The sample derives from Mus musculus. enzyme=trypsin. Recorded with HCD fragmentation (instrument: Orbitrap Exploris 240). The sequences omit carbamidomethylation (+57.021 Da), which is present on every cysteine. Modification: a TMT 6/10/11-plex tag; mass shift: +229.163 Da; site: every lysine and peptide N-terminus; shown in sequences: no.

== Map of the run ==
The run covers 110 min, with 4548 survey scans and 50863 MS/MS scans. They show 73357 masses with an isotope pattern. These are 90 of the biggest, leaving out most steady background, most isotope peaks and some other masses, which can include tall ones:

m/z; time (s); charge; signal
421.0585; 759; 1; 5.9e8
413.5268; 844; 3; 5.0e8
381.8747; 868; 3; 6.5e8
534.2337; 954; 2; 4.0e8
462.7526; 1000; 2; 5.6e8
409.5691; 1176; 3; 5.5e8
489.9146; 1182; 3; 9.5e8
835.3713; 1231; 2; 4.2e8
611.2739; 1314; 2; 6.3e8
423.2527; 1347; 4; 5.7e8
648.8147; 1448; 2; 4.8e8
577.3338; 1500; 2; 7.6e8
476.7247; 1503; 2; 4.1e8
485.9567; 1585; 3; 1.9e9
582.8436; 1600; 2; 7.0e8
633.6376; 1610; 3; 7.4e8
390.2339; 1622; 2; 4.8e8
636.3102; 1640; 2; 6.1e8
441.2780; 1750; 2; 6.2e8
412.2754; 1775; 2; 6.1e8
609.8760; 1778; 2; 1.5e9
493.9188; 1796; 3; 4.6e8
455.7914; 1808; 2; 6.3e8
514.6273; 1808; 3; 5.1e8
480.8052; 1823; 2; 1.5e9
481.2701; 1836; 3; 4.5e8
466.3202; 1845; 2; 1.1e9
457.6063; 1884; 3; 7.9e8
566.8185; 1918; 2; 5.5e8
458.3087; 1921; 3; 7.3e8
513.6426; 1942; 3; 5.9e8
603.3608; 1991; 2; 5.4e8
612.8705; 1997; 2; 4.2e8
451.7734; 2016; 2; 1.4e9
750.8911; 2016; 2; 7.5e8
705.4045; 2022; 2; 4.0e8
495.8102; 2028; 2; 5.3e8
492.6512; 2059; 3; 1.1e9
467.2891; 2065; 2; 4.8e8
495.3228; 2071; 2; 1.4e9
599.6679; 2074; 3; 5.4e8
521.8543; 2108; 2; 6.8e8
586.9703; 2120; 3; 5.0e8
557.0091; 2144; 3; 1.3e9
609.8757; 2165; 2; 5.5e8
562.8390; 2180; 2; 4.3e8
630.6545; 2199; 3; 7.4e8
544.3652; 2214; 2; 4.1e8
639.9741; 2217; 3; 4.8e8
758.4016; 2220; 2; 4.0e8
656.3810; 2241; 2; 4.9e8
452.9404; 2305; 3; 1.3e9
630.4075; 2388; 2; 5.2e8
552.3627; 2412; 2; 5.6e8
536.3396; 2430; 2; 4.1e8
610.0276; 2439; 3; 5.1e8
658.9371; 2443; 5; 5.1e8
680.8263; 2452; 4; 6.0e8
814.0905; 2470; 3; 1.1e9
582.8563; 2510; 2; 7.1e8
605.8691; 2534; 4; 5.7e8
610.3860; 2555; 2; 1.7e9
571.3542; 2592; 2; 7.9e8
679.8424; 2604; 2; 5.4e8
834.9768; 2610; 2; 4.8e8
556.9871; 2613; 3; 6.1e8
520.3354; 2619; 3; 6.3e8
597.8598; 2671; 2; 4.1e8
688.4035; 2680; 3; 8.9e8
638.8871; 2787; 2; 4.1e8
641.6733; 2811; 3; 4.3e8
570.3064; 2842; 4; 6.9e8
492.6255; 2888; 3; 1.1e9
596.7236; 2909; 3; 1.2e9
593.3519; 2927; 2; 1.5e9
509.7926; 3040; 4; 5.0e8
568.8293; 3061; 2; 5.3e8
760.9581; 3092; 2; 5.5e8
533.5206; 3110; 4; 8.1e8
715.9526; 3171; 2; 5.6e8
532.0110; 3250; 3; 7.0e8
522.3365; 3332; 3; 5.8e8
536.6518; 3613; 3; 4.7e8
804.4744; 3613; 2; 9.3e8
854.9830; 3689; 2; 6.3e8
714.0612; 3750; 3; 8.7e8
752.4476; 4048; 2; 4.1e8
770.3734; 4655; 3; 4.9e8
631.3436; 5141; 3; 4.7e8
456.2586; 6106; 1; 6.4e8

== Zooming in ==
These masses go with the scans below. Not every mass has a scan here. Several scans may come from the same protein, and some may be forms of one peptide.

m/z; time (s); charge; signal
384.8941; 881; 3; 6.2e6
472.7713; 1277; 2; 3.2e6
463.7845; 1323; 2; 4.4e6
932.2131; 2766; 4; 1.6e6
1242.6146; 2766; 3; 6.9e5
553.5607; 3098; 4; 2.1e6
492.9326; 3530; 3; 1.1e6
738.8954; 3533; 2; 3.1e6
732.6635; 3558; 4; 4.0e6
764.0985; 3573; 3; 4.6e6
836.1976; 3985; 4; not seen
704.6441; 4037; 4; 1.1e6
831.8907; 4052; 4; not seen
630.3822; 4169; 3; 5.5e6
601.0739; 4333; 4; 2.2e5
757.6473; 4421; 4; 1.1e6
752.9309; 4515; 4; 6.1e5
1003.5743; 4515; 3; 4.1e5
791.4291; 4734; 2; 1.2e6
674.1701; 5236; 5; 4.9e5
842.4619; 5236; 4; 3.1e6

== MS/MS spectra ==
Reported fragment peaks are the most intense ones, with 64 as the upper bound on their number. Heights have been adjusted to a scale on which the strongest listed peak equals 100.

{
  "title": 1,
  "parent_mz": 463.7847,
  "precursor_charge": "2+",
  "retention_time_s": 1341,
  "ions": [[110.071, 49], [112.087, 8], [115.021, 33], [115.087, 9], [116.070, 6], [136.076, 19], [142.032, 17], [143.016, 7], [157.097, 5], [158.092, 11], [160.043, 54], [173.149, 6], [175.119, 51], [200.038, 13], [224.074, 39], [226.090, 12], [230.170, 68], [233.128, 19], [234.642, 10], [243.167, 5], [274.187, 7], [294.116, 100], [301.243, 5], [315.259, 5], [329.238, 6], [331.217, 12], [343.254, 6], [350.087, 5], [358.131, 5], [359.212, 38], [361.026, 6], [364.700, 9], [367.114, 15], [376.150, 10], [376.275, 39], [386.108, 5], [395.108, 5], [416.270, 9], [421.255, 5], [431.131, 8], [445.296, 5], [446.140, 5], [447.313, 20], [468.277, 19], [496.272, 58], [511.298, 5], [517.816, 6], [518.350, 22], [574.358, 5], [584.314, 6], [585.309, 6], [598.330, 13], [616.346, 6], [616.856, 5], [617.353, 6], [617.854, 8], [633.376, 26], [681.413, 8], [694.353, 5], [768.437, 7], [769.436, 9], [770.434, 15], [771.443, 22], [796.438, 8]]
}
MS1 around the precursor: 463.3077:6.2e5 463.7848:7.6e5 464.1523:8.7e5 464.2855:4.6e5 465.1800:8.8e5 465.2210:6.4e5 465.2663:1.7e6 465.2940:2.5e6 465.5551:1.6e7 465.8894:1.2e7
Identified fragments: 175.119: y1 +R, 511.298: y5, 598.330: y6 +S, 329.238: b1 +V, 416.270: b2 +S, 681.413: b5 +PPA, 158.092: y1-17, 301.243: a1, 112.087: R-17 immonium, 230.170: whole tag
Assignment: VSPPAAR [very likely, 90%]
From: Translocator protein (Tspo, P50637)

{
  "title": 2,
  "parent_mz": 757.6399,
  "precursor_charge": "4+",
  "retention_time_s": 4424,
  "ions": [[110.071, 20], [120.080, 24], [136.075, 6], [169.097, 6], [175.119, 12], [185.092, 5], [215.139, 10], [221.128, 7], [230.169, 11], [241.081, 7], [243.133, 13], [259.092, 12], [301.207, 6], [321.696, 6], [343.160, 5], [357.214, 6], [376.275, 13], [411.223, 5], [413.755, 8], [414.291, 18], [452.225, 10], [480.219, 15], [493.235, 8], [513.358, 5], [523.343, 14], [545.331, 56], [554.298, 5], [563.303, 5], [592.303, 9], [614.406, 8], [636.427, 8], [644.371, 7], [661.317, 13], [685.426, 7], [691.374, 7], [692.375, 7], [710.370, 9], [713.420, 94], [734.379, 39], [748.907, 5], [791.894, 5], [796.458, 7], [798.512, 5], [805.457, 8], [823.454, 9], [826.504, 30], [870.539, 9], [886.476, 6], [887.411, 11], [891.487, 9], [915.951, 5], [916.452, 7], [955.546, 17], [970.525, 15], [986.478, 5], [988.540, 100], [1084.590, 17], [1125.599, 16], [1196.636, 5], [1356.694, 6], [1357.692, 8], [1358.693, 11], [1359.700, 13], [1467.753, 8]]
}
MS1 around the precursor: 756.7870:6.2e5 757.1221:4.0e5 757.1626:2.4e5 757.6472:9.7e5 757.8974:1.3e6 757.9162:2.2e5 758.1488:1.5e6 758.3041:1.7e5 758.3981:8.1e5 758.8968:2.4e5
Identified fragments: 175.119: y1 +R, 493.235: y5, 592.303: y6 +V, 691.374: y7 +V, 891.487: y9 +SL, 988.540: y10 +P, 1125.599: y11 +H, 563.303: y11(2+), 1196.636: y12 +A, 1467.753: y15 +PSS, 734.379: y15(2+), 791.894: y16(2+) +D, 915.951: y18(2+) +TF, 301.207: b1 +A, 414.291: b2 +L, 545.331: b3 +M, 713.420: b5 +PA, 826.504: b6 +L, 955.546: b7 +E, 1084.590: b8 +E, 970.525: y10-18, 554.298: y11-18(2+), 685.426: a5, 798.512: a6, 169.097: internal PA, 185.092: internal PS, 215.139: internal LT, 241.081: internal EE-18, 243.133: internal LE, 259.092: internal EE, 343.160: internal PSSA, 411.223: internal PALE, 480.219: internal PSSAH, 110.071: H immonium, 120.080: F immonium, 230.169: whole tag, 916.452: y18(2+)+i
Assignment: ALMPALEELTFDPSSAHPSLVVSSSGR [very likely, 90%]
From: Tripartite motif-containing protein 72 (Trim72, Q1XH17)

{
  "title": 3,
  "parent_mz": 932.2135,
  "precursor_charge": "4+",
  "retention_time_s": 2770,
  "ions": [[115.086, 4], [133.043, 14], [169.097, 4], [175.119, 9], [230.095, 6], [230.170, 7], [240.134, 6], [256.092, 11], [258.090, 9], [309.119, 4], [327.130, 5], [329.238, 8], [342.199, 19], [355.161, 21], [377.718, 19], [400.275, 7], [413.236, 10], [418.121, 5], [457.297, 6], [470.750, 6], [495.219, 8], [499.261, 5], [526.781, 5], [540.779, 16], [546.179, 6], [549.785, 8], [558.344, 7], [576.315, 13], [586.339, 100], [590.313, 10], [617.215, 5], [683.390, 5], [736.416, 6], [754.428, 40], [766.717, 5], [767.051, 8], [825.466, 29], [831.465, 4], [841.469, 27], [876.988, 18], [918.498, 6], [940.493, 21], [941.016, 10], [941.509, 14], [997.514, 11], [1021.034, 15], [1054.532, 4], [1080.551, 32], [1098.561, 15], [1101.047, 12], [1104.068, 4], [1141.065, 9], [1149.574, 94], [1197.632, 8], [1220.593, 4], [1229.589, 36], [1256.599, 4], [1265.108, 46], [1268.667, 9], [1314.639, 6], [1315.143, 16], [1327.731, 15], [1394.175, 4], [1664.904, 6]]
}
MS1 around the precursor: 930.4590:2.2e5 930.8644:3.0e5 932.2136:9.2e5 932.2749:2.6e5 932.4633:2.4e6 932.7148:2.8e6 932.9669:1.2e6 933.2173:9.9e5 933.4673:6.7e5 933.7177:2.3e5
Identified fragments: 175.119: y1 +R, 831.465: y7, 918.498: y8 +S, 1327.731: y12, 841.469: y15(2+) +PTR, 876.988: y16(2+) +A, 941.016: y17(2+) +Q, 1021.034: y18(2+) +C, 1101.047: y19(2+) +C, 1149.574: y20(2+) +P, 766.717: y20(3+), 1229.589: y21(2+) +C, 1265.108: y22(2+) +A, 1314.639: y23(2+) +V, 329.238: b1 +V, 400.275: b2 +A, 457.297: b3 +G, 586.339: b4 +E, 683.390: b5 +P, 754.428: b6 +A, 825.466: b7 +A, 940.493: b8 +D, 997.514: b9 +G, 1098.561: b10 +T, 1197.632: b11 +V, 1268.667: b12 +A, 1664.904: y15-17, 1141.065: y20-17(2+), 1220.593: y21-18(2+), 1256.599: y22-17(2+), 736.416: b6-18, 1080.551: b10-18, 558.344: a4, 169.097: internal PA, 230.095: internal CP-28, 240.134: internal PAA, 258.090: internal CP, 355.161: internal AGEP, 418.121: internal CPC, 546.179: internal PCCQ, 617.215: internal PCCQA, 133.043: C(cam) immonium, 230.170: whole tag, 767.051: y20(3+)+i, 1315.143: y23(2+)+i
Assignment: VAGEPAADGTVACPCCQAPTRPQALSTNLQLSR [near certain, 99%]
From: Tripartite motif-containing protein 72 (Trim72, Q1XH17)

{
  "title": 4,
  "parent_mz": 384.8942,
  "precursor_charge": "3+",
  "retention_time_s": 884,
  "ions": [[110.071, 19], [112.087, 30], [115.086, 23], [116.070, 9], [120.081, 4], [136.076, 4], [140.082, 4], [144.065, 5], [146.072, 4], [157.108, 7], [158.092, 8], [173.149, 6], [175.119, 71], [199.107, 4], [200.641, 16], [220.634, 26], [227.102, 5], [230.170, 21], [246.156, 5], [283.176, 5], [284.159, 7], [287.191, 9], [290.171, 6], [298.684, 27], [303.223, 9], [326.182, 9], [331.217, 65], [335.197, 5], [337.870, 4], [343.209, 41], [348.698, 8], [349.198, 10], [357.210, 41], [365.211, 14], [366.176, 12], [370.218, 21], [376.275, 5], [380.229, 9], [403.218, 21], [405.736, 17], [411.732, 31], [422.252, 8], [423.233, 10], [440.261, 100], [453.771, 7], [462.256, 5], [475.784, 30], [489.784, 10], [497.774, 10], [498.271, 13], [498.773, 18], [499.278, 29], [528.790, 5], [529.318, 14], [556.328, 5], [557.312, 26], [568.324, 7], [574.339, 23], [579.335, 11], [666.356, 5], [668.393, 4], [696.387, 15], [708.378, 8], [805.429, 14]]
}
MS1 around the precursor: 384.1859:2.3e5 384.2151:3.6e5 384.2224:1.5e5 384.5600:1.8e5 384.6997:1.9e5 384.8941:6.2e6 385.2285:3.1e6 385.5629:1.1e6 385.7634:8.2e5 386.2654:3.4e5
Identified fragments: 175.119: y1 +R, 246.156: y2 +A, 343.209: y3 +P, 440.261: y4 +P, 220.634: y4(2+), 298.684: y5(2+) +R, 411.732: y7(2+) +PE, 331.217: b1 +T, 557.312: b3 +PE, 357.210: b4(2+) +R, 405.736: b5(2+) +P, 489.784: b7(2+) +PA, 157.108: y1-18, 158.092: y1-17, 326.182: y3-17, 422.252: y4-18, 423.233: y4-17, 579.335: y5-17, 290.171: y5-17(2+), 708.378: y6-17, 805.429: y7-17, 403.218: y7-17(2+), 696.387: b4-17, 348.698: b4-17(2+), 303.223: a1, 529.318: a3, 199.107: internal PE-28, 227.102: internal PE, 112.087: R-17 immonium, 230.170: whole tag
Assignment: TPERPPAR [near certain, 99%]
From: Tripartite motif-containing protein 72 (Trim72, Q1XH17)

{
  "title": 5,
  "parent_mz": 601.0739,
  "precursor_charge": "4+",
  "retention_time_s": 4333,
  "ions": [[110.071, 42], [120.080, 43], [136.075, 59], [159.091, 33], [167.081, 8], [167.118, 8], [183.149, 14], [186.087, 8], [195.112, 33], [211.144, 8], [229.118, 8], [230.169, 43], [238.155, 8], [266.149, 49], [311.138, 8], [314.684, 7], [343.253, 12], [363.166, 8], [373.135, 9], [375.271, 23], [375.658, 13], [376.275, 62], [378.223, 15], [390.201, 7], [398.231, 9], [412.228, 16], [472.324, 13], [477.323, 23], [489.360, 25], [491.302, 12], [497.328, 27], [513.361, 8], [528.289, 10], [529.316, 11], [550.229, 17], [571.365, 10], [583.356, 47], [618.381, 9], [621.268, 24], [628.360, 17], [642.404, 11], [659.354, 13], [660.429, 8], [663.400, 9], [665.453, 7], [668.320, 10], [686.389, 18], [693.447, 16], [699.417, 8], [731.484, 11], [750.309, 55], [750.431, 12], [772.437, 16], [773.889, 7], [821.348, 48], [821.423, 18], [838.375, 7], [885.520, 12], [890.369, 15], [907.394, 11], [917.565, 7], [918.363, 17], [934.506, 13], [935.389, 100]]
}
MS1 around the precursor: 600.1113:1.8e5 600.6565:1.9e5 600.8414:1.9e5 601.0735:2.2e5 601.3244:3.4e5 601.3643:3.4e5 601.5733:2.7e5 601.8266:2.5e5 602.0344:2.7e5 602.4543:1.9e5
Identified fragments: 376.275: y1 +K, 491.302: y2 +D, 628.360: y3 +H, 314.684: y3(2+), 668.320: y8(2+), 343.253: b1 +L, 497.328: b3 +PG, 693.447: b5 +PV, 665.453: a5, 110.071: H immonium, 120.080: F immonium, 136.075: Y immonium, 159.091: W immonium, 230.169: whole tag
Assignment: LPGPVYPIFDVCWHDK [very likely, 90%]
From: Tripartite motif-containing protein 72 (Trim72, Q1XH17)

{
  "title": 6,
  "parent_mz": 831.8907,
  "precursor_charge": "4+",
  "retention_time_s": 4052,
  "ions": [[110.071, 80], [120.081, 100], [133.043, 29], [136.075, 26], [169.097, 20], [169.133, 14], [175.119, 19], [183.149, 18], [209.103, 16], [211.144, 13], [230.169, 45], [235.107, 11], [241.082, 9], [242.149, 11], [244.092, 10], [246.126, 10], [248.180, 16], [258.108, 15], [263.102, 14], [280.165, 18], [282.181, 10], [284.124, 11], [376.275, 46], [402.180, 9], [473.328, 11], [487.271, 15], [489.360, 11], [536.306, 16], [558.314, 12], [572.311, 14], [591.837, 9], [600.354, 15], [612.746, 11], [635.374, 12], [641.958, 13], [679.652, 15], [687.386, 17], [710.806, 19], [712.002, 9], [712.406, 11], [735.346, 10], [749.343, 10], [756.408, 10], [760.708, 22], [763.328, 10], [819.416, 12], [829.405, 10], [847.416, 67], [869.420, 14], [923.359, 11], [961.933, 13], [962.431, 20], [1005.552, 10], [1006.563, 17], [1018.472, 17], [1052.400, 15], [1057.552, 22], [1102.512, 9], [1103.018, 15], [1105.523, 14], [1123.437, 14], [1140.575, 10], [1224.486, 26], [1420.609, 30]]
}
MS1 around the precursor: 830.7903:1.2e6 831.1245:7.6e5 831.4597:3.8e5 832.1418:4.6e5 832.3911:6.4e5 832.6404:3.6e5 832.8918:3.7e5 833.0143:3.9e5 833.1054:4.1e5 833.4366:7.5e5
Identified fragments: 175.119: y1 +R, 763.328: y6, 923.359: y7 +C, 1052.400: y8 +E, 1123.437: y9 +A, 1224.486: y10 +T, 612.746: y10(2+), 1420.609: y12 +PV, 710.806: y12(2+), 487.271: b2 +QE, 600.354: b3 +L, 687.386: b4 +S, 847.416: b5 +C, 1057.552: b7 +PL, 829.405: b5-18, 819.416: a5, 169.097: internal AP, 183.149: internal PL-28, 211.144: internal PL, 235.107: internal SF, 242.149: internal LQ, 263.102: internal FD, 284.124: internal DAP, 402.180: internal CLQ, 110.071: H immonium, 120.081: F immonium, 133.043: C(cam) immonium, 230.169: whole tag
Assignment: QELSCPLCLQLFDAPVTAECGHSFCR [very likely, 90%]
From: Tripartite motif-containing protein 72 (Trim72, Q1XH17)

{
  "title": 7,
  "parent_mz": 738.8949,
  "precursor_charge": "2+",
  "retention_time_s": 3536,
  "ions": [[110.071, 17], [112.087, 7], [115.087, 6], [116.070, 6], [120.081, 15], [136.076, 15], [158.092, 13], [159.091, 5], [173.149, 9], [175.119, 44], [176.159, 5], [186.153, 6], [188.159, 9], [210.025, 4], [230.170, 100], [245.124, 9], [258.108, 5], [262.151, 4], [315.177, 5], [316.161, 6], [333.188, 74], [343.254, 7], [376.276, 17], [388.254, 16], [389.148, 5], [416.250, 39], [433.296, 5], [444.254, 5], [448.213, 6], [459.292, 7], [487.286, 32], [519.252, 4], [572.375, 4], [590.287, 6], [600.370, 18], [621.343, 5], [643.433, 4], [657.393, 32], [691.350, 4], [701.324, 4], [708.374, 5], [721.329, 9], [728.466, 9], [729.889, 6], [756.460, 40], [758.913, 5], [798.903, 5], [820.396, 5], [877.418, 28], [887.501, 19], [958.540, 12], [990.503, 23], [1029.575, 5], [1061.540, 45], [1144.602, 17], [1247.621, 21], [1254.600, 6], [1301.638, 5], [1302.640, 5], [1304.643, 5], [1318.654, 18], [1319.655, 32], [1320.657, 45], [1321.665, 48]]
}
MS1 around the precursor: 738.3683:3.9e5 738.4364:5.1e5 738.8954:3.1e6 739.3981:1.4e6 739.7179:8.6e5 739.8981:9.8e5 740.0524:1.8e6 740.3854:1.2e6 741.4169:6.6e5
Identified fragments: 175.119: y1 +R, 262.151: y2 +S, 333.188: y3 +A, 448.213: y4 +D, 519.252: y5 +A, 590.287: y6 +A, 721.329: y7 +M, 820.396: y8 +V, 877.418: y9 +G, 990.503: y10 +L, 1061.540: y11 +A, 416.250: b1 +W, 487.286: b2 +A, 600.370: b3 +L, 657.393: b4 +G, 756.460: b5 +V, 887.501: b6 +M, 958.540: b7 +A, 1029.575: b8 +A, 1144.602: b9 +D, 158.092: y1-17, 245.124: y2-17, 315.177: y3-18, 316.161: y3-17, 388.254: a1, 459.292: a2, 572.375: a3, 728.466: a5, 729.889: precursor-18(2+), 258.108: internal AAD, 389.148: internal MAAD, 112.087: R-17 immonium, 159.091: W immonium, 230.170: whole tag
Assignment: WALGVMAADASR [near certain, 99%]
From: Tripartite motif-containing protein 72 (Trim72, Q1XH17)

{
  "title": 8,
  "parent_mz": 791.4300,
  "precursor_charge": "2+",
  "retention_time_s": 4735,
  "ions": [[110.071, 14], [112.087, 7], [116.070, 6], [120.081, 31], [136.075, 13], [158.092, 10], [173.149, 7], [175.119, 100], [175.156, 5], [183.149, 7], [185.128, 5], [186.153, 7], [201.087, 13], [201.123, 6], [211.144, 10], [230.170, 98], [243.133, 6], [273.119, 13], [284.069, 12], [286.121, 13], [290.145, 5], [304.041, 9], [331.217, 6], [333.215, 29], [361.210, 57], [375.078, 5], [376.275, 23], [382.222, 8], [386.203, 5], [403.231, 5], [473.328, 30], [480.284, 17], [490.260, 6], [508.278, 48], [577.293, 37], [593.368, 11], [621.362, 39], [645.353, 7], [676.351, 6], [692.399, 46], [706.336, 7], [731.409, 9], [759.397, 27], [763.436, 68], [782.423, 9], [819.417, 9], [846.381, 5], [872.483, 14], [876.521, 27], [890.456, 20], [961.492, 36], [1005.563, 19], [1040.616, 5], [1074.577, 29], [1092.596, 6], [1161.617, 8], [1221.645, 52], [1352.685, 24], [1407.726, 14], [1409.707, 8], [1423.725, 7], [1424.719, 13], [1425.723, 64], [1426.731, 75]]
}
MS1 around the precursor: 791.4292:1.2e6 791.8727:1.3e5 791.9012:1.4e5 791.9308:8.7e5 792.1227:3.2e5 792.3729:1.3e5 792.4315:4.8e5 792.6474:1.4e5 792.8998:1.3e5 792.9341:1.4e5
Identified fragments: 175.119: y1 +R, 290.145: y2 +D, 403.231: y3 +L, 490.260: y4 +S, 577.293: y5 +S, 706.336: y6 +E, 819.417: y7 +L, 890.456: y8 +A, 961.492: y9 +A, 1074.577: y10 +L, 1221.645: y11 +F, 361.210: b1 +M, 508.278: b2 +F, 621.362: b3 +L, 692.399: b4 +A, 763.436: b5 +A, 876.521: b6 +L, 1005.563: b7 +E, 1092.596: b8 +S, 1407.726: b11 +SLD, 158.092: y1-17, 273.119: y2-17, 386.203: y3-17, 1161.617: b9-18, 333.215: a1, 480.284: a2, 593.368: a3, 782.423: precursor-18(2+), 185.128: internal LA, 201.123: internal SL, 243.133: internal LE, 112.087: R-17 immonium, 120.081: F immonium, 230.170: whole tag
Assignment: MFLAALESSLDR [near certain, 99%]
From: Tripartite motif-containing protein 72 (Trim72, Q1XH17)

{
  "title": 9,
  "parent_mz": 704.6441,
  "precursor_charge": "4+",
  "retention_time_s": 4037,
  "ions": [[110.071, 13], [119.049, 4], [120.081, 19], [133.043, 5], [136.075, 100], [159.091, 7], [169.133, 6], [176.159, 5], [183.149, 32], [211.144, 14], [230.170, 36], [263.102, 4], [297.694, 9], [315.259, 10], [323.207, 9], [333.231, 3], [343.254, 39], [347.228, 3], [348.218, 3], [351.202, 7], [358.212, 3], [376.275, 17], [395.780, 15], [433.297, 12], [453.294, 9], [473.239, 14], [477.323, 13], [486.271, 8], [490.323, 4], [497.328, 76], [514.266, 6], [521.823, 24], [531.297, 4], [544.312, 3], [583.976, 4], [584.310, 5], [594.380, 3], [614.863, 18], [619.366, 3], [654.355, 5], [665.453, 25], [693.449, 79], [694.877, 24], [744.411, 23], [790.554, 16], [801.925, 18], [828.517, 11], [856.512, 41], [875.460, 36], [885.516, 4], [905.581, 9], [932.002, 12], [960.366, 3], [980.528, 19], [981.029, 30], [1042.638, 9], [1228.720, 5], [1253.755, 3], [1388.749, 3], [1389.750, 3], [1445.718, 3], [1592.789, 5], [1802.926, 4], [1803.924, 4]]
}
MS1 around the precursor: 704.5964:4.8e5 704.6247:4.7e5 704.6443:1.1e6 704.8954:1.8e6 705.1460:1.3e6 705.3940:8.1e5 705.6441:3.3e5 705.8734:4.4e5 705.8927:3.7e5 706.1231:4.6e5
Compared with scan 5, the neutral mass is about 414.28 Da heavier. The peaks in common include that scan's b1, b3, b5 and y1. Moved by the same mass, divided by the ion's charge: that scan's y2 to 905.581 (y4 here), y3 to 1042.638 (y5 here), y3(2+) to 521.823 (y5(2+) here), y8(2+) to 875.460 (y10(2+) here).
Identified fragments: 376.275: y1 +K, 433.297: y2 +G, 790.554: y3 +K, 395.780: y3(2+), 905.581: y4 +D, 453.294: y4(2+), 1042.638: y5 +H, 521.823: y5(2+), 348.218: y5(3+), 1228.720: y6 +W, 614.863: y6(2+), 1388.749: y7 +C, 694.877: y7(2+), 744.411: y8(2+) +V, 801.925: y9(2+) +D, 875.460: y10(2+) +F, 583.976: y10(3+), 932.002: y11(2+) +I, 980.528: y12(2+) +P, 343.254: b1 +L, 497.328: b3 +PG, 594.380: b4 +P, 693.449: b5 +V, 856.512: b6 +Y, 315.259: a1, 665.453: a5, 828.517: a6, 183.149: internal PI-28, 211.144: internal PI, 263.102: internal FD, 351.202: internal PGPV, 358.212: internal PIF, 473.239: internal PIFD, 514.266: internal PGPVY, 110.071: H immonium, 120.081: F immonium, 133.043: C(cam) immonium, 136.075: Y immonium, 159.091: W immonium, 230.170: whole tag, 584.310: y10(3+)+i, 981.029: y12(2+)+i, 1389.750: y7+i
Assignment: LPGPVYPIFDVCWHDKGK [near certain, 99%]
From: Tripartite motif-containing protein 72 (Trim72, Q1XH17)

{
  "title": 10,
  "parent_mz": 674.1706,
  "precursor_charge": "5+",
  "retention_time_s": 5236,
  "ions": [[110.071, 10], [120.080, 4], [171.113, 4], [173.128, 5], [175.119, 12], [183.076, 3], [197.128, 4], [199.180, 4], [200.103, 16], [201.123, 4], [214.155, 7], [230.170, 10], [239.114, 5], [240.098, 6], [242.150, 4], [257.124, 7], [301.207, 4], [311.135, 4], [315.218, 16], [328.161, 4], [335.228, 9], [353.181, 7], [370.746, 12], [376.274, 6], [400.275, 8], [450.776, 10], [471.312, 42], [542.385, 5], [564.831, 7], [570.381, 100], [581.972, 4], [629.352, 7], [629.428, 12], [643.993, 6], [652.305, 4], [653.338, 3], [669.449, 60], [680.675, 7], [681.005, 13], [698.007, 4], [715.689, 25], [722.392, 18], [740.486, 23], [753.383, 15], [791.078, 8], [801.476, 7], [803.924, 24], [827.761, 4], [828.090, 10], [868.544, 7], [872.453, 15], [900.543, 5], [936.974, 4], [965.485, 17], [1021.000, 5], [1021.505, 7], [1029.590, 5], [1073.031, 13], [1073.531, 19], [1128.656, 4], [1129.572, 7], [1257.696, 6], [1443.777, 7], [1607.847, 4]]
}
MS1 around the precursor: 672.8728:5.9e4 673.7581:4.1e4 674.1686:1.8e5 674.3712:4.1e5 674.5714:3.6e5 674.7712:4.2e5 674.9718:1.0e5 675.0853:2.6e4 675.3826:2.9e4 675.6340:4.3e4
Identified fragments: 175.119: y1 +R, 629.428: y3 +KP, 315.218: y3(2+), 801.476: y5 +GD, 900.543: y6 +V, 450.776: y6(2+), 1029.590: y7 +E, 1128.656: y8 +V, 564.831: y8(2+), 1257.696: y9 +E, 629.352: y9(2+), 1443.777: y10 +W, 722.392: y10(2+), 803.924: y11(2+) +Y, 872.453: y12(2+) +H, 581.972: y12(3+), 936.974: y13(2+) +E, 965.485: y14(2+) +G, 643.993: y14(3+), 1073.031: y16(2+) +SQ, 715.689: y16(3+), 1129.572: y17(2+) +L, 753.383: y17(3+), 791.078: y18(3+) +L, 301.207: b1 +A, 400.275: b2 +V, 471.312: b3 +A, 570.381: b4 +V, 669.449: b5 +V, 740.486: b6 +A, 868.544: b7 +Q, 1021.000: y15-17(2+), 542.385: a4, 171.113: internal VA, 173.128: internal LS-28, 200.103: internal AQ, 201.123: internal LS, 214.155: internal QL-28, 242.150: internal QL, 257.124: internal QQ, 328.161: internal AQQ, 110.071: H immonium, 230.170: whole tag, 1021.505: y15-17(2+)+i, 1073.531: y16(2+)+i
Assignment: AVAVVAQQLLSQGEHYWEVEVGDKPR [near certain, 99%]
From: Tripartite motif-containing protein 72 (Trim72, Q1XH17)

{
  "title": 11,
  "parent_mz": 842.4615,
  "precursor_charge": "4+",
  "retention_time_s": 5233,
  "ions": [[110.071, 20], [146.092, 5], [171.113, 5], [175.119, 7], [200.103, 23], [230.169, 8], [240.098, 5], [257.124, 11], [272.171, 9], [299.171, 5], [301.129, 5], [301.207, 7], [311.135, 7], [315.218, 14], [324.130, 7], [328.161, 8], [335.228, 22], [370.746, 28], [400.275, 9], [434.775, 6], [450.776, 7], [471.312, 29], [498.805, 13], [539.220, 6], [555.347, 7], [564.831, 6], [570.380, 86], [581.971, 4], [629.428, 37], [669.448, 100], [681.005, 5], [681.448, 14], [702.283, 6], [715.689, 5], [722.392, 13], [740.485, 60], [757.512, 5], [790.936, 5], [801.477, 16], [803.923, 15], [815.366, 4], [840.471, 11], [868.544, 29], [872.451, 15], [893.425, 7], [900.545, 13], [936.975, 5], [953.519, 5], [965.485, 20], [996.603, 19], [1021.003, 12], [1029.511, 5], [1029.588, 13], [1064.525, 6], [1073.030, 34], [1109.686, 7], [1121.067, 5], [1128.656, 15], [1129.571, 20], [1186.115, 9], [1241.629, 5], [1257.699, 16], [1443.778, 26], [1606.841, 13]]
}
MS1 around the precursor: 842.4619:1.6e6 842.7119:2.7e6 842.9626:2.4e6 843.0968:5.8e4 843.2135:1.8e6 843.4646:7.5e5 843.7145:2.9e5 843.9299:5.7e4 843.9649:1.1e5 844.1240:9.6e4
The same neutral mass as scan 10, at another charge and at about the same time. Recurring here: that scan's y11(2+), y12(2+), y12(3+), y13(2+), y14(2+), y16(2+), y16(3+) and y17(2+).
Identified fragments: 175.119: y1 +R, 272.171: y2 +P, 629.428: y3 +K, 315.218: y3(2+), 801.477: y5 +GD, 900.545: y6 +V, 450.776: y6(2+), 1029.588: y7 +E, 1128.656: y8 +V, 564.831: y8(2+), 1257.699: y9 +E, 1443.778: y10 +W, 722.392: y10(2+), 1606.841: y11 +Y, 803.923: y11(2+), 872.451: y12(2+) +H, 581.971: y12(3+), 936.975: y13(2+) +E, 965.485: y14(2+) +G, 1029.511: y15(2+) +Q, 1073.030: y16(2+) +S, 715.689: y16(3+), 1129.571: y17(2+) +L, 1186.115: y18(2+) +L, 301.207: b1 +A, 400.275: b2 +V, 471.312: b3 +A, 570.380: b4 +V, 669.448: b5 +V, 740.485: b6 +A, 868.544: b7 +Q, 996.603: b8 +Q, 1109.686: b9 +L, 1021.003: y15-17(2+), 1064.525: y16-17(2+), 1121.067: y17-17(2+), 1241.629: y19-17(2+), 953.519: b16-18(2+), 171.113: internal VA, 200.103: internal AQ, 257.124: internal QQ, 299.171: internal VAQ, 301.129: internal HY, 324.130: internal GEH, 328.161: internal AQQ, 110.071: H immonium, 230.169: whole tag
Assignment: AVAVVAQQLLSQGEHYWEVEVGDKPR [near certain, 99%]
From: Tripartite motif-containing protein 72 (Trim72, Q1XH17)

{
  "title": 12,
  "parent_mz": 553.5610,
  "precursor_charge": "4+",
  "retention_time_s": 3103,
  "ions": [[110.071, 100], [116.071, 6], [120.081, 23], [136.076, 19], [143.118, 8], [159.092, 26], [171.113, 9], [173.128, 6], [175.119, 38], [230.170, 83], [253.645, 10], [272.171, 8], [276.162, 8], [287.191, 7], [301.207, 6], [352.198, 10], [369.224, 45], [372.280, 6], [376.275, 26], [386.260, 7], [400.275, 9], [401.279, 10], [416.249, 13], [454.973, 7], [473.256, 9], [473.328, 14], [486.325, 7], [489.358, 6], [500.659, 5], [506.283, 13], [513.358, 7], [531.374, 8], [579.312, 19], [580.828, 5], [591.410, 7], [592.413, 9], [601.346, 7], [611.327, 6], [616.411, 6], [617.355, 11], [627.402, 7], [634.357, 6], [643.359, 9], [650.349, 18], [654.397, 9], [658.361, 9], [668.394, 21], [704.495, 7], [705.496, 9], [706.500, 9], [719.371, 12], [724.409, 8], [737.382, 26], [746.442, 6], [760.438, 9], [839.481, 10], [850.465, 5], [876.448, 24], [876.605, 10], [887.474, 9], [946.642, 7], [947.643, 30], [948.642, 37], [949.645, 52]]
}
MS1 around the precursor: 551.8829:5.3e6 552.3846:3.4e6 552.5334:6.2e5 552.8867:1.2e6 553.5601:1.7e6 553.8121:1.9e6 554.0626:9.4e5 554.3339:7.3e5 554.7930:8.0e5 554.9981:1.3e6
Identified fragments: 175.119: y1 +R, 272.171: y2 +P, 369.224: y3 +P, 506.283: y4 +H, 253.645: y4(2+), 876.448: y7 +PSW, 617.355: y8(2+) +K, 416.249: b1 +W, 579.312: b2 +Y, 650.349: b3 +A, 737.382: b4 +S, 850.465: b5 +L, 668.394: b7(2+) +QK, 760.438: b9(2+) +PS, 352.198: y3-17, 719.371: b4-18, 486.325: internal QK, 110.071: H immonium, 136.076: Y immonium, 159.092: W immonium, 230.170: whole tag
Assignment: WYASLQKPSWHPPR [near certain, 99%]
From: Translocator protein (Tspo, P50637)

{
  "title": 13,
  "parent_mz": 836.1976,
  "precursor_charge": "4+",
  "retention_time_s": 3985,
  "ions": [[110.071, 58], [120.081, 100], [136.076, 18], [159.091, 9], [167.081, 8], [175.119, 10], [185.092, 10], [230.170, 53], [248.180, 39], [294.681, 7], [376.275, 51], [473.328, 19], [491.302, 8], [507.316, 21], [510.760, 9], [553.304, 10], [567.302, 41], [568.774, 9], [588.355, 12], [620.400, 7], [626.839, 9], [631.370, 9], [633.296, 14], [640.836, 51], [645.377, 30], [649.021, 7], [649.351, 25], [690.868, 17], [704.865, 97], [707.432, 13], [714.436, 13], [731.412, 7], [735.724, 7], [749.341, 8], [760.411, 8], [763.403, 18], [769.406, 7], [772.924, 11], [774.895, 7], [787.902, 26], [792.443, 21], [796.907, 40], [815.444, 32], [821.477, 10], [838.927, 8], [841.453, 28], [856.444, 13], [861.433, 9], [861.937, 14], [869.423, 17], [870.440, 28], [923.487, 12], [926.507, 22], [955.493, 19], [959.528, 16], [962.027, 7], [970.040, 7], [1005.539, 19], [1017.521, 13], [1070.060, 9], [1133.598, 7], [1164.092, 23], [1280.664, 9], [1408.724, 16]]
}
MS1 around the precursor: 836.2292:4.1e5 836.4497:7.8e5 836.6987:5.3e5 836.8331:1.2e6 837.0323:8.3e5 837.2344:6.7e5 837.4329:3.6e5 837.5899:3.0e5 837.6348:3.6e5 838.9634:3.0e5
Identified fragments: 376.275: y1 +K, 491.302: y2 +D, 588.355: y3 +P, 294.681: y3(2+), 645.377: y4 +G, 792.443: y5 +F, 923.487: y6 +M, 731.412: b5, 959.528: b7 +LD, 649.021: b13(3+), 735.724: b15(3+) +PY, 769.406: b16(3+) +T, 110.071: H immonium, 120.081: F immonium, 136.076: Y immonium, 230.170: whole tag
Assignment: TAELSLDQFHDKTPYTIMFGPDK [near certain, 99%]
From: Calnexin (Canx, P35564)

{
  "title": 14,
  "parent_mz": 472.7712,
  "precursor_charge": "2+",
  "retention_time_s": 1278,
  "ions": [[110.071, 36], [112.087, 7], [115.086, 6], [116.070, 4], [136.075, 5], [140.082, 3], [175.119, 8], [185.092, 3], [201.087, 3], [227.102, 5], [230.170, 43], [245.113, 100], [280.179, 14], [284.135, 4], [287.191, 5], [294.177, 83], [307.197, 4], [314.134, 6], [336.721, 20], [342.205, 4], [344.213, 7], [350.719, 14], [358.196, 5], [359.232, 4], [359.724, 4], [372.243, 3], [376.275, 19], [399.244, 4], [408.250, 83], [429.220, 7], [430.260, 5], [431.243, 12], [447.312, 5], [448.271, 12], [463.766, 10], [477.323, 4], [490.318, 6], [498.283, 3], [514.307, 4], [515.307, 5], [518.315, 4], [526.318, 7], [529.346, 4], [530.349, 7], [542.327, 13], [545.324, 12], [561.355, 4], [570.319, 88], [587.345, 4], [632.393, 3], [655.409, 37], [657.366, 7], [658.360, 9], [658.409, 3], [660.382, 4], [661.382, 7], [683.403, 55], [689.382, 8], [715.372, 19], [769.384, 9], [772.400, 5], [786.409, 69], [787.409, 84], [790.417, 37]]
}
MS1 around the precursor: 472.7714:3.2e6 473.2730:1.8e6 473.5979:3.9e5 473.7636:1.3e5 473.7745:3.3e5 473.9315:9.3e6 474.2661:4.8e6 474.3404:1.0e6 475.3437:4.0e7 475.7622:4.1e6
Identified fragments: 245.113: y2 +PE, 358.196: y3 +L, 287.191: b1 +G, 344.213: b2 +G, 431.243: b3 +S, 587.345: b4 +R, 294.177: b4(2+), 350.719: b5(2+) +L, 399.244: b6(2+) +P, 227.102: y2-18, 570.319: b4-17, 683.403: b5-17, 342.205: b5-17(2+), 463.766: precursor-18(2+), 112.087: R-17 immonium, 230.170: whole tag
Assignment: GGSRLPE [near certain, 98%]
From: Translocator protein (Tspo, P50637)

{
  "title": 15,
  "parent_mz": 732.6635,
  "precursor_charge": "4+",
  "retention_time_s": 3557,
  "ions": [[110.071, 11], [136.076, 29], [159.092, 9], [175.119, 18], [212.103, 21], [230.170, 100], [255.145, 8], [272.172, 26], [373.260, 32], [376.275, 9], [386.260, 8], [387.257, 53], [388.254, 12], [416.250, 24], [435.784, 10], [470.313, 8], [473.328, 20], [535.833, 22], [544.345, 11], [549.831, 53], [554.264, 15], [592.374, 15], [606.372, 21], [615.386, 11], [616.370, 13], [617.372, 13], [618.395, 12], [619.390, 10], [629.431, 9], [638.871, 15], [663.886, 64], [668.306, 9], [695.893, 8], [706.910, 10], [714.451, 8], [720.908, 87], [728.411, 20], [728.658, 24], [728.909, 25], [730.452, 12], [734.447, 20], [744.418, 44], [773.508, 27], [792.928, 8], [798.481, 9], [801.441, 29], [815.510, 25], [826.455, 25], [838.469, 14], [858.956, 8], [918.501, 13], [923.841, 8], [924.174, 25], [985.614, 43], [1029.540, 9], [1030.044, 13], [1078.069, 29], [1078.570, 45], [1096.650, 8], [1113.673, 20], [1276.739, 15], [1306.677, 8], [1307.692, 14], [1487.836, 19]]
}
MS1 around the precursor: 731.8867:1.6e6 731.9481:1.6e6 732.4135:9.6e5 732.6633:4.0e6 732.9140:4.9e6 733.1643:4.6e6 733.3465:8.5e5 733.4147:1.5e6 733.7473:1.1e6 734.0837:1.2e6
Identified fragments: 175.119: y1 +R, 272.172: y2 +P, 629.431: y3 +K, 815.510: y4 +W, 985.614: y6 +GI, 1113.673: y7 +Q, 1276.739: y8 +Y, 638.871: y8(2+), 695.893: y9(2+) +N, 1487.836: y10 +P, 744.418: y10(2+), 801.441: y11(2+) +N, 858.956: y12(2+) +D, 1029.540: y15(2+) +PMI, 1078.069: y16(2+) +P, 416.250: b1 +W, 773.508: b2 +K, 387.257: b2(2+), 435.784: b3(2+) +P, 549.831: b5(2+) +PM, 606.372: b6(2+) +I, 663.886: b7(2+) +D, 720.908: b8(2+) +N, 826.455: b10(2+) +PN, 255.145: y2-17, 798.481: y4-17, 1096.650: y7-17, 792.928: y11-17(2+), 388.254: a1, 728.411: precursor-17(4+), 212.103: internal NP, 544.345: internal WK, 554.264: internal PPMID, 668.306: internal PPMIDN, 714.451: internal GIWK, 136.076: Y immonium, 159.092: W immonium, 230.170: whole tag, 728.658: precursor-17(4+)+i, 728.909: precursor-17(4+)+2i, 1030.044: y15(2+)+i, 1078.570: y16(2+)+i
Assignment: WKPPMIDNPNYQGIWKPR [near certain, 99%]
From: Calnexin (Canx, P35564)

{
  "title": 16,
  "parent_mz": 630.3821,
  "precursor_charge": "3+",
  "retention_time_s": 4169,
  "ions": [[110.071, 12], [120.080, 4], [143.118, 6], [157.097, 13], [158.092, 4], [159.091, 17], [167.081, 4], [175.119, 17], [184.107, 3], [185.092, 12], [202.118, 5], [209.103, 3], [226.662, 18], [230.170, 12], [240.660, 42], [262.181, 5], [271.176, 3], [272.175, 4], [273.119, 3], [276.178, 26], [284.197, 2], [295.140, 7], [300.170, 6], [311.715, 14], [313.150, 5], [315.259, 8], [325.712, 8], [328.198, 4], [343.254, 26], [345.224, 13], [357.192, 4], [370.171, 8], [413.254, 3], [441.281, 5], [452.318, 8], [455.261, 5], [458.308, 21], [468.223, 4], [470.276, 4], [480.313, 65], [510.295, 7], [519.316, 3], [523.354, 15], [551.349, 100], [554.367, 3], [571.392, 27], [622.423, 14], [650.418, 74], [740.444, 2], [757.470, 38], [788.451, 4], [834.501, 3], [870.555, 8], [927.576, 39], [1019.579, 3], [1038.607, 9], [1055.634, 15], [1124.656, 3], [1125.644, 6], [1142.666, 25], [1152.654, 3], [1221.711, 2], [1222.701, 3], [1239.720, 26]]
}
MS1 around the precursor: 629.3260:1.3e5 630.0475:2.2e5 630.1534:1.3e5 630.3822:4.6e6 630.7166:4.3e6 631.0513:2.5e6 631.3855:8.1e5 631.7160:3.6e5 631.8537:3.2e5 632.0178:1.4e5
Identified fragments: 175.119: y1 +R, 345.224: y3 +GL, 458.308: y4 +L, 571.392: y5 +L, 757.470: y6 +W, 870.555: y7 +L, 927.576: y8 +G, 1055.634: y9 +Q, 1142.666: y10 +S, 1239.720: y11 +P, 343.254: b1 +L, 480.313: b2 +H, 240.660: b2(2+), 551.349: b3 +A, 276.178: b3(2+), 650.418: b4 +V, 325.712: b4(2+), 834.501: b6 +PS, 1019.579: b8 +QG, 510.295: b8(2+), 158.092: y1-17, 271.176: y2-17, 328.198: y3-17, 441.281: y4-17, 554.367: y5-17, 740.444: y6-17, 1038.607: y9-17, 1124.656: y10-18, 1125.644: y10-17, 1221.711: y11-18, 1222.701: y11-17, 315.259: a1, 452.318: a2, 523.354: a3, 622.423: a4, 157.097: internal PS-28, 167.081: internal PS-18, 185.092: internal PS, 209.103: internal HA, 272.175: internal LW-28, 273.119: internal SQG, 284.197: internal LLG, 295.140: internal PSQ-18, 300.170: internal LW, 313.150: internal PSQ, 357.192: internal GLW, 370.171: internal PSQG, 413.254: internal LWL, 470.276: internal GLWL, 110.071: H immonium, 159.091: W immonium, 230.170: whole tag
Assignment: LHAVPSQGLWLLGLR [near certain, 99%]
From: Tripartite motif-containing protein 72 (Trim72, Q1XH17)

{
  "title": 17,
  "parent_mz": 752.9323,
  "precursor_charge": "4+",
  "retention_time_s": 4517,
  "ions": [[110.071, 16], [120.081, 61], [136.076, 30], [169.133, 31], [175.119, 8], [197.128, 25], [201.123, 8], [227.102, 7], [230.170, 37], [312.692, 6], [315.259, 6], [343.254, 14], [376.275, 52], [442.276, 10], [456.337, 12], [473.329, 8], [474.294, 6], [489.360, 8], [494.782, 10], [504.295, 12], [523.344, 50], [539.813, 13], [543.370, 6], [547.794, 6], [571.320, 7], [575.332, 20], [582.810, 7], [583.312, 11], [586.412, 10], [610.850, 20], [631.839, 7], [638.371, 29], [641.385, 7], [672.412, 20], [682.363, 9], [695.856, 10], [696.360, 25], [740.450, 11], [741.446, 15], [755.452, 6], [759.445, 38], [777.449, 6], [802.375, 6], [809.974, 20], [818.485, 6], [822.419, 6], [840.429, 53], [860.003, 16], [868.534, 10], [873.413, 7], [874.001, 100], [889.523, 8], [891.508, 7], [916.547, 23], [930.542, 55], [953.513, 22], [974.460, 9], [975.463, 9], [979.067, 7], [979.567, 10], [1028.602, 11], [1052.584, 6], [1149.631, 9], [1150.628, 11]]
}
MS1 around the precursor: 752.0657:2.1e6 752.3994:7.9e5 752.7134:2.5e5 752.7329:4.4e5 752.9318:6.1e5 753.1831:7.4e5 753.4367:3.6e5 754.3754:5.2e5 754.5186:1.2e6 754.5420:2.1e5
Identified fragments: 376.275: y1 +K, 523.344: y2 +F, 638.371: y3 +D, 840.429: y5 +SD, 953.513: y6 +I, 1052.584: y7 +V, 1149.631: y8 +P, 343.254: b1 +I, 456.337: b2 +L, 543.370: b3 +S, 672.412: b4 +E, 759.445: b5 +S, 809.974: b13(2+), 874.001: b14(2+) +Q, 930.542: b15(2+) +L, 979.067: b16(2+) +P, 1028.602: b17(2+) +V, 822.419: y5-18, 315.259: a1, 169.133: internal PV-28, 197.128: internal PV, 201.123: internal LS, 120.081: F immonium, 230.170: whole tag, 979.567: b16(2+)+i, 1150.628: y8+i
Assignment: ILSESPPPARLDIQLPVISDDFK [near certain, 99%]
From: Tripartite motif-containing protein 72 (Trim72, Q1XH17)

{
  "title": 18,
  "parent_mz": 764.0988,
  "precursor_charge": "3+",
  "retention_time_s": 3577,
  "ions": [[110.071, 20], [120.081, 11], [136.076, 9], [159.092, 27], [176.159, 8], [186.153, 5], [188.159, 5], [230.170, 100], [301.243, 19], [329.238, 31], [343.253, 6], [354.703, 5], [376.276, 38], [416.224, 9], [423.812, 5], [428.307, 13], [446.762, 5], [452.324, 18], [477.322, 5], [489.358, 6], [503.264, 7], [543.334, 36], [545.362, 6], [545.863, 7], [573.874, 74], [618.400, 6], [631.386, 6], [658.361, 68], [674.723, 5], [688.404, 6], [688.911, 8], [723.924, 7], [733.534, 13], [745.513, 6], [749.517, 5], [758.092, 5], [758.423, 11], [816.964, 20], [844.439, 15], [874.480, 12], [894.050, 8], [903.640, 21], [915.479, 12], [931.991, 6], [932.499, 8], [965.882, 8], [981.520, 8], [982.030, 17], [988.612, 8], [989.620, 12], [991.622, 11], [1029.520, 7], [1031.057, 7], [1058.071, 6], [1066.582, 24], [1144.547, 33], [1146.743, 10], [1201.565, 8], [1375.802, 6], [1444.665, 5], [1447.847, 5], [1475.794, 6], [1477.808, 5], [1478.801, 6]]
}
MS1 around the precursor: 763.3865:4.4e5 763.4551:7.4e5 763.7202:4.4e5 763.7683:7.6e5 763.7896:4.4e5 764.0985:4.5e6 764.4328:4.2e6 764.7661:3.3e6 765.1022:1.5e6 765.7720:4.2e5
Identified fragments: 376.276: y1 +K, 733.534: y2 +K, 423.812: y3(2+) +L, 903.640: y4 +G, 452.324: y4(2+), 545.362: y5(2+) +W, 1146.743: y6 +G, 573.874: y6(2+), 631.386: y7(2+) +D, 1375.802: y8 +N, 688.404: y8(2+), 723.924: y9(2+) +A, 816.964: y10(2+) +W, 874.480: y11(2+) +D, 931.991: y12(2+) +D, 981.520: y13(2+) +V, 329.238: b1 +V, 428.307: b2 +V, 543.334: b3 +D, 658.361: b4 +D, 844.439: b5 +W, 915.479: b6 +A, 1029.520: b7 +N, 1144.547: b8 +D, 1201.565: b9 +G, 1444.665: b11 +WG, 301.243: a1, 758.092: precursor-18(3+), 758.423: precursor-17(3+), 159.092: W immonium, 230.170: whole tag, 545.863: y5(2+)+i, 688.911: y8(2+)+i, 932.499: y12(2+)+i, 982.030: y13(2+)+i
Assignment: VVDDWANDGWGLKK [near certain, 99%]
From: Calnexin (Canx, P35564)

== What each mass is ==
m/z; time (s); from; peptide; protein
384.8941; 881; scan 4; TPERPPAR; Trim72
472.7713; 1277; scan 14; GGSRLPE; Tspo
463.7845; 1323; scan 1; VSPPAAR; Tspo
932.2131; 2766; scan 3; VAGEPAADGTVACPCCQAPTRPQALSTNLQLSR; Trim72
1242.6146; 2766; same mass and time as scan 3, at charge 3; VAGEPAADGTVACPCCQAPTRPQALSTNLQLSR; Trim72
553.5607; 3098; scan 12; WYASLQKPSWHPPR; Tspo
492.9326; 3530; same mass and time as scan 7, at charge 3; WALGVMAADASR; Trim72
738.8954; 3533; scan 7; WALGVMAADASR; Trim72
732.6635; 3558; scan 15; WKPPMIDNPNYQGIWKPR; Canx
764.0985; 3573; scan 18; VVDDWANDGWGLKK; Canx
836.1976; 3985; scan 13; TAELSLDQFHDKTPYTIMFGPDK; Canx
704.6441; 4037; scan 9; LPGPVYPIFDVCWHDKGK; Trim72
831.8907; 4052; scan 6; QELSCPLCLQLFDAPVTAECGHSFCR; Trim72
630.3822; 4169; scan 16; LHAVPSQGLWLLGLR; Trim72
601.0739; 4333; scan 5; LPGPVYPIFDVCWHDK; Trim72
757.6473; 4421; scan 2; ALMPALEELTFDPSSAHPSLVVSSSGR; Trim72
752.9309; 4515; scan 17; ILSESPPPARLDIQLPVISDDFK; Trim72
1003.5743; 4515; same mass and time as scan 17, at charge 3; ILSESPPPARLDIQLPVISDDFK; Trim72
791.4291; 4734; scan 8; MFLAALESSLDR; Trim72
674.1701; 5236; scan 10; AVAVVAQQLLSQGEHYWEVEVGDKPR; Trim72
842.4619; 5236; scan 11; AVAVVAQQLLSQGEHYWEVEVGDKPR; Trim72

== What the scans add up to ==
- Scans 1, 12 and 14: 3 peptides of Translocator protein (Tspo, P50637). These scans cover residues 33-46, 129-135 and 163-169 of its 169 residues.
- Scans 2, 3, 4, 5, 6, 7, 8, 9, 10, 11, 16 and 17: 11 peptides of Tripartite motif-containing protein 72 (Trim72, Q1XH17). These scans cover residues 10-35, 41-73, 181-192, 251-273, 283-309, 331-368, 372-386, 405-412 and 445-462 of its 477 residues.
- Scans 13, 15 and 18: 3 peptides of Calnexin (Canx, P35564). These scans cover residues 172-194, 384-401 and 447-460 of its 591 residues.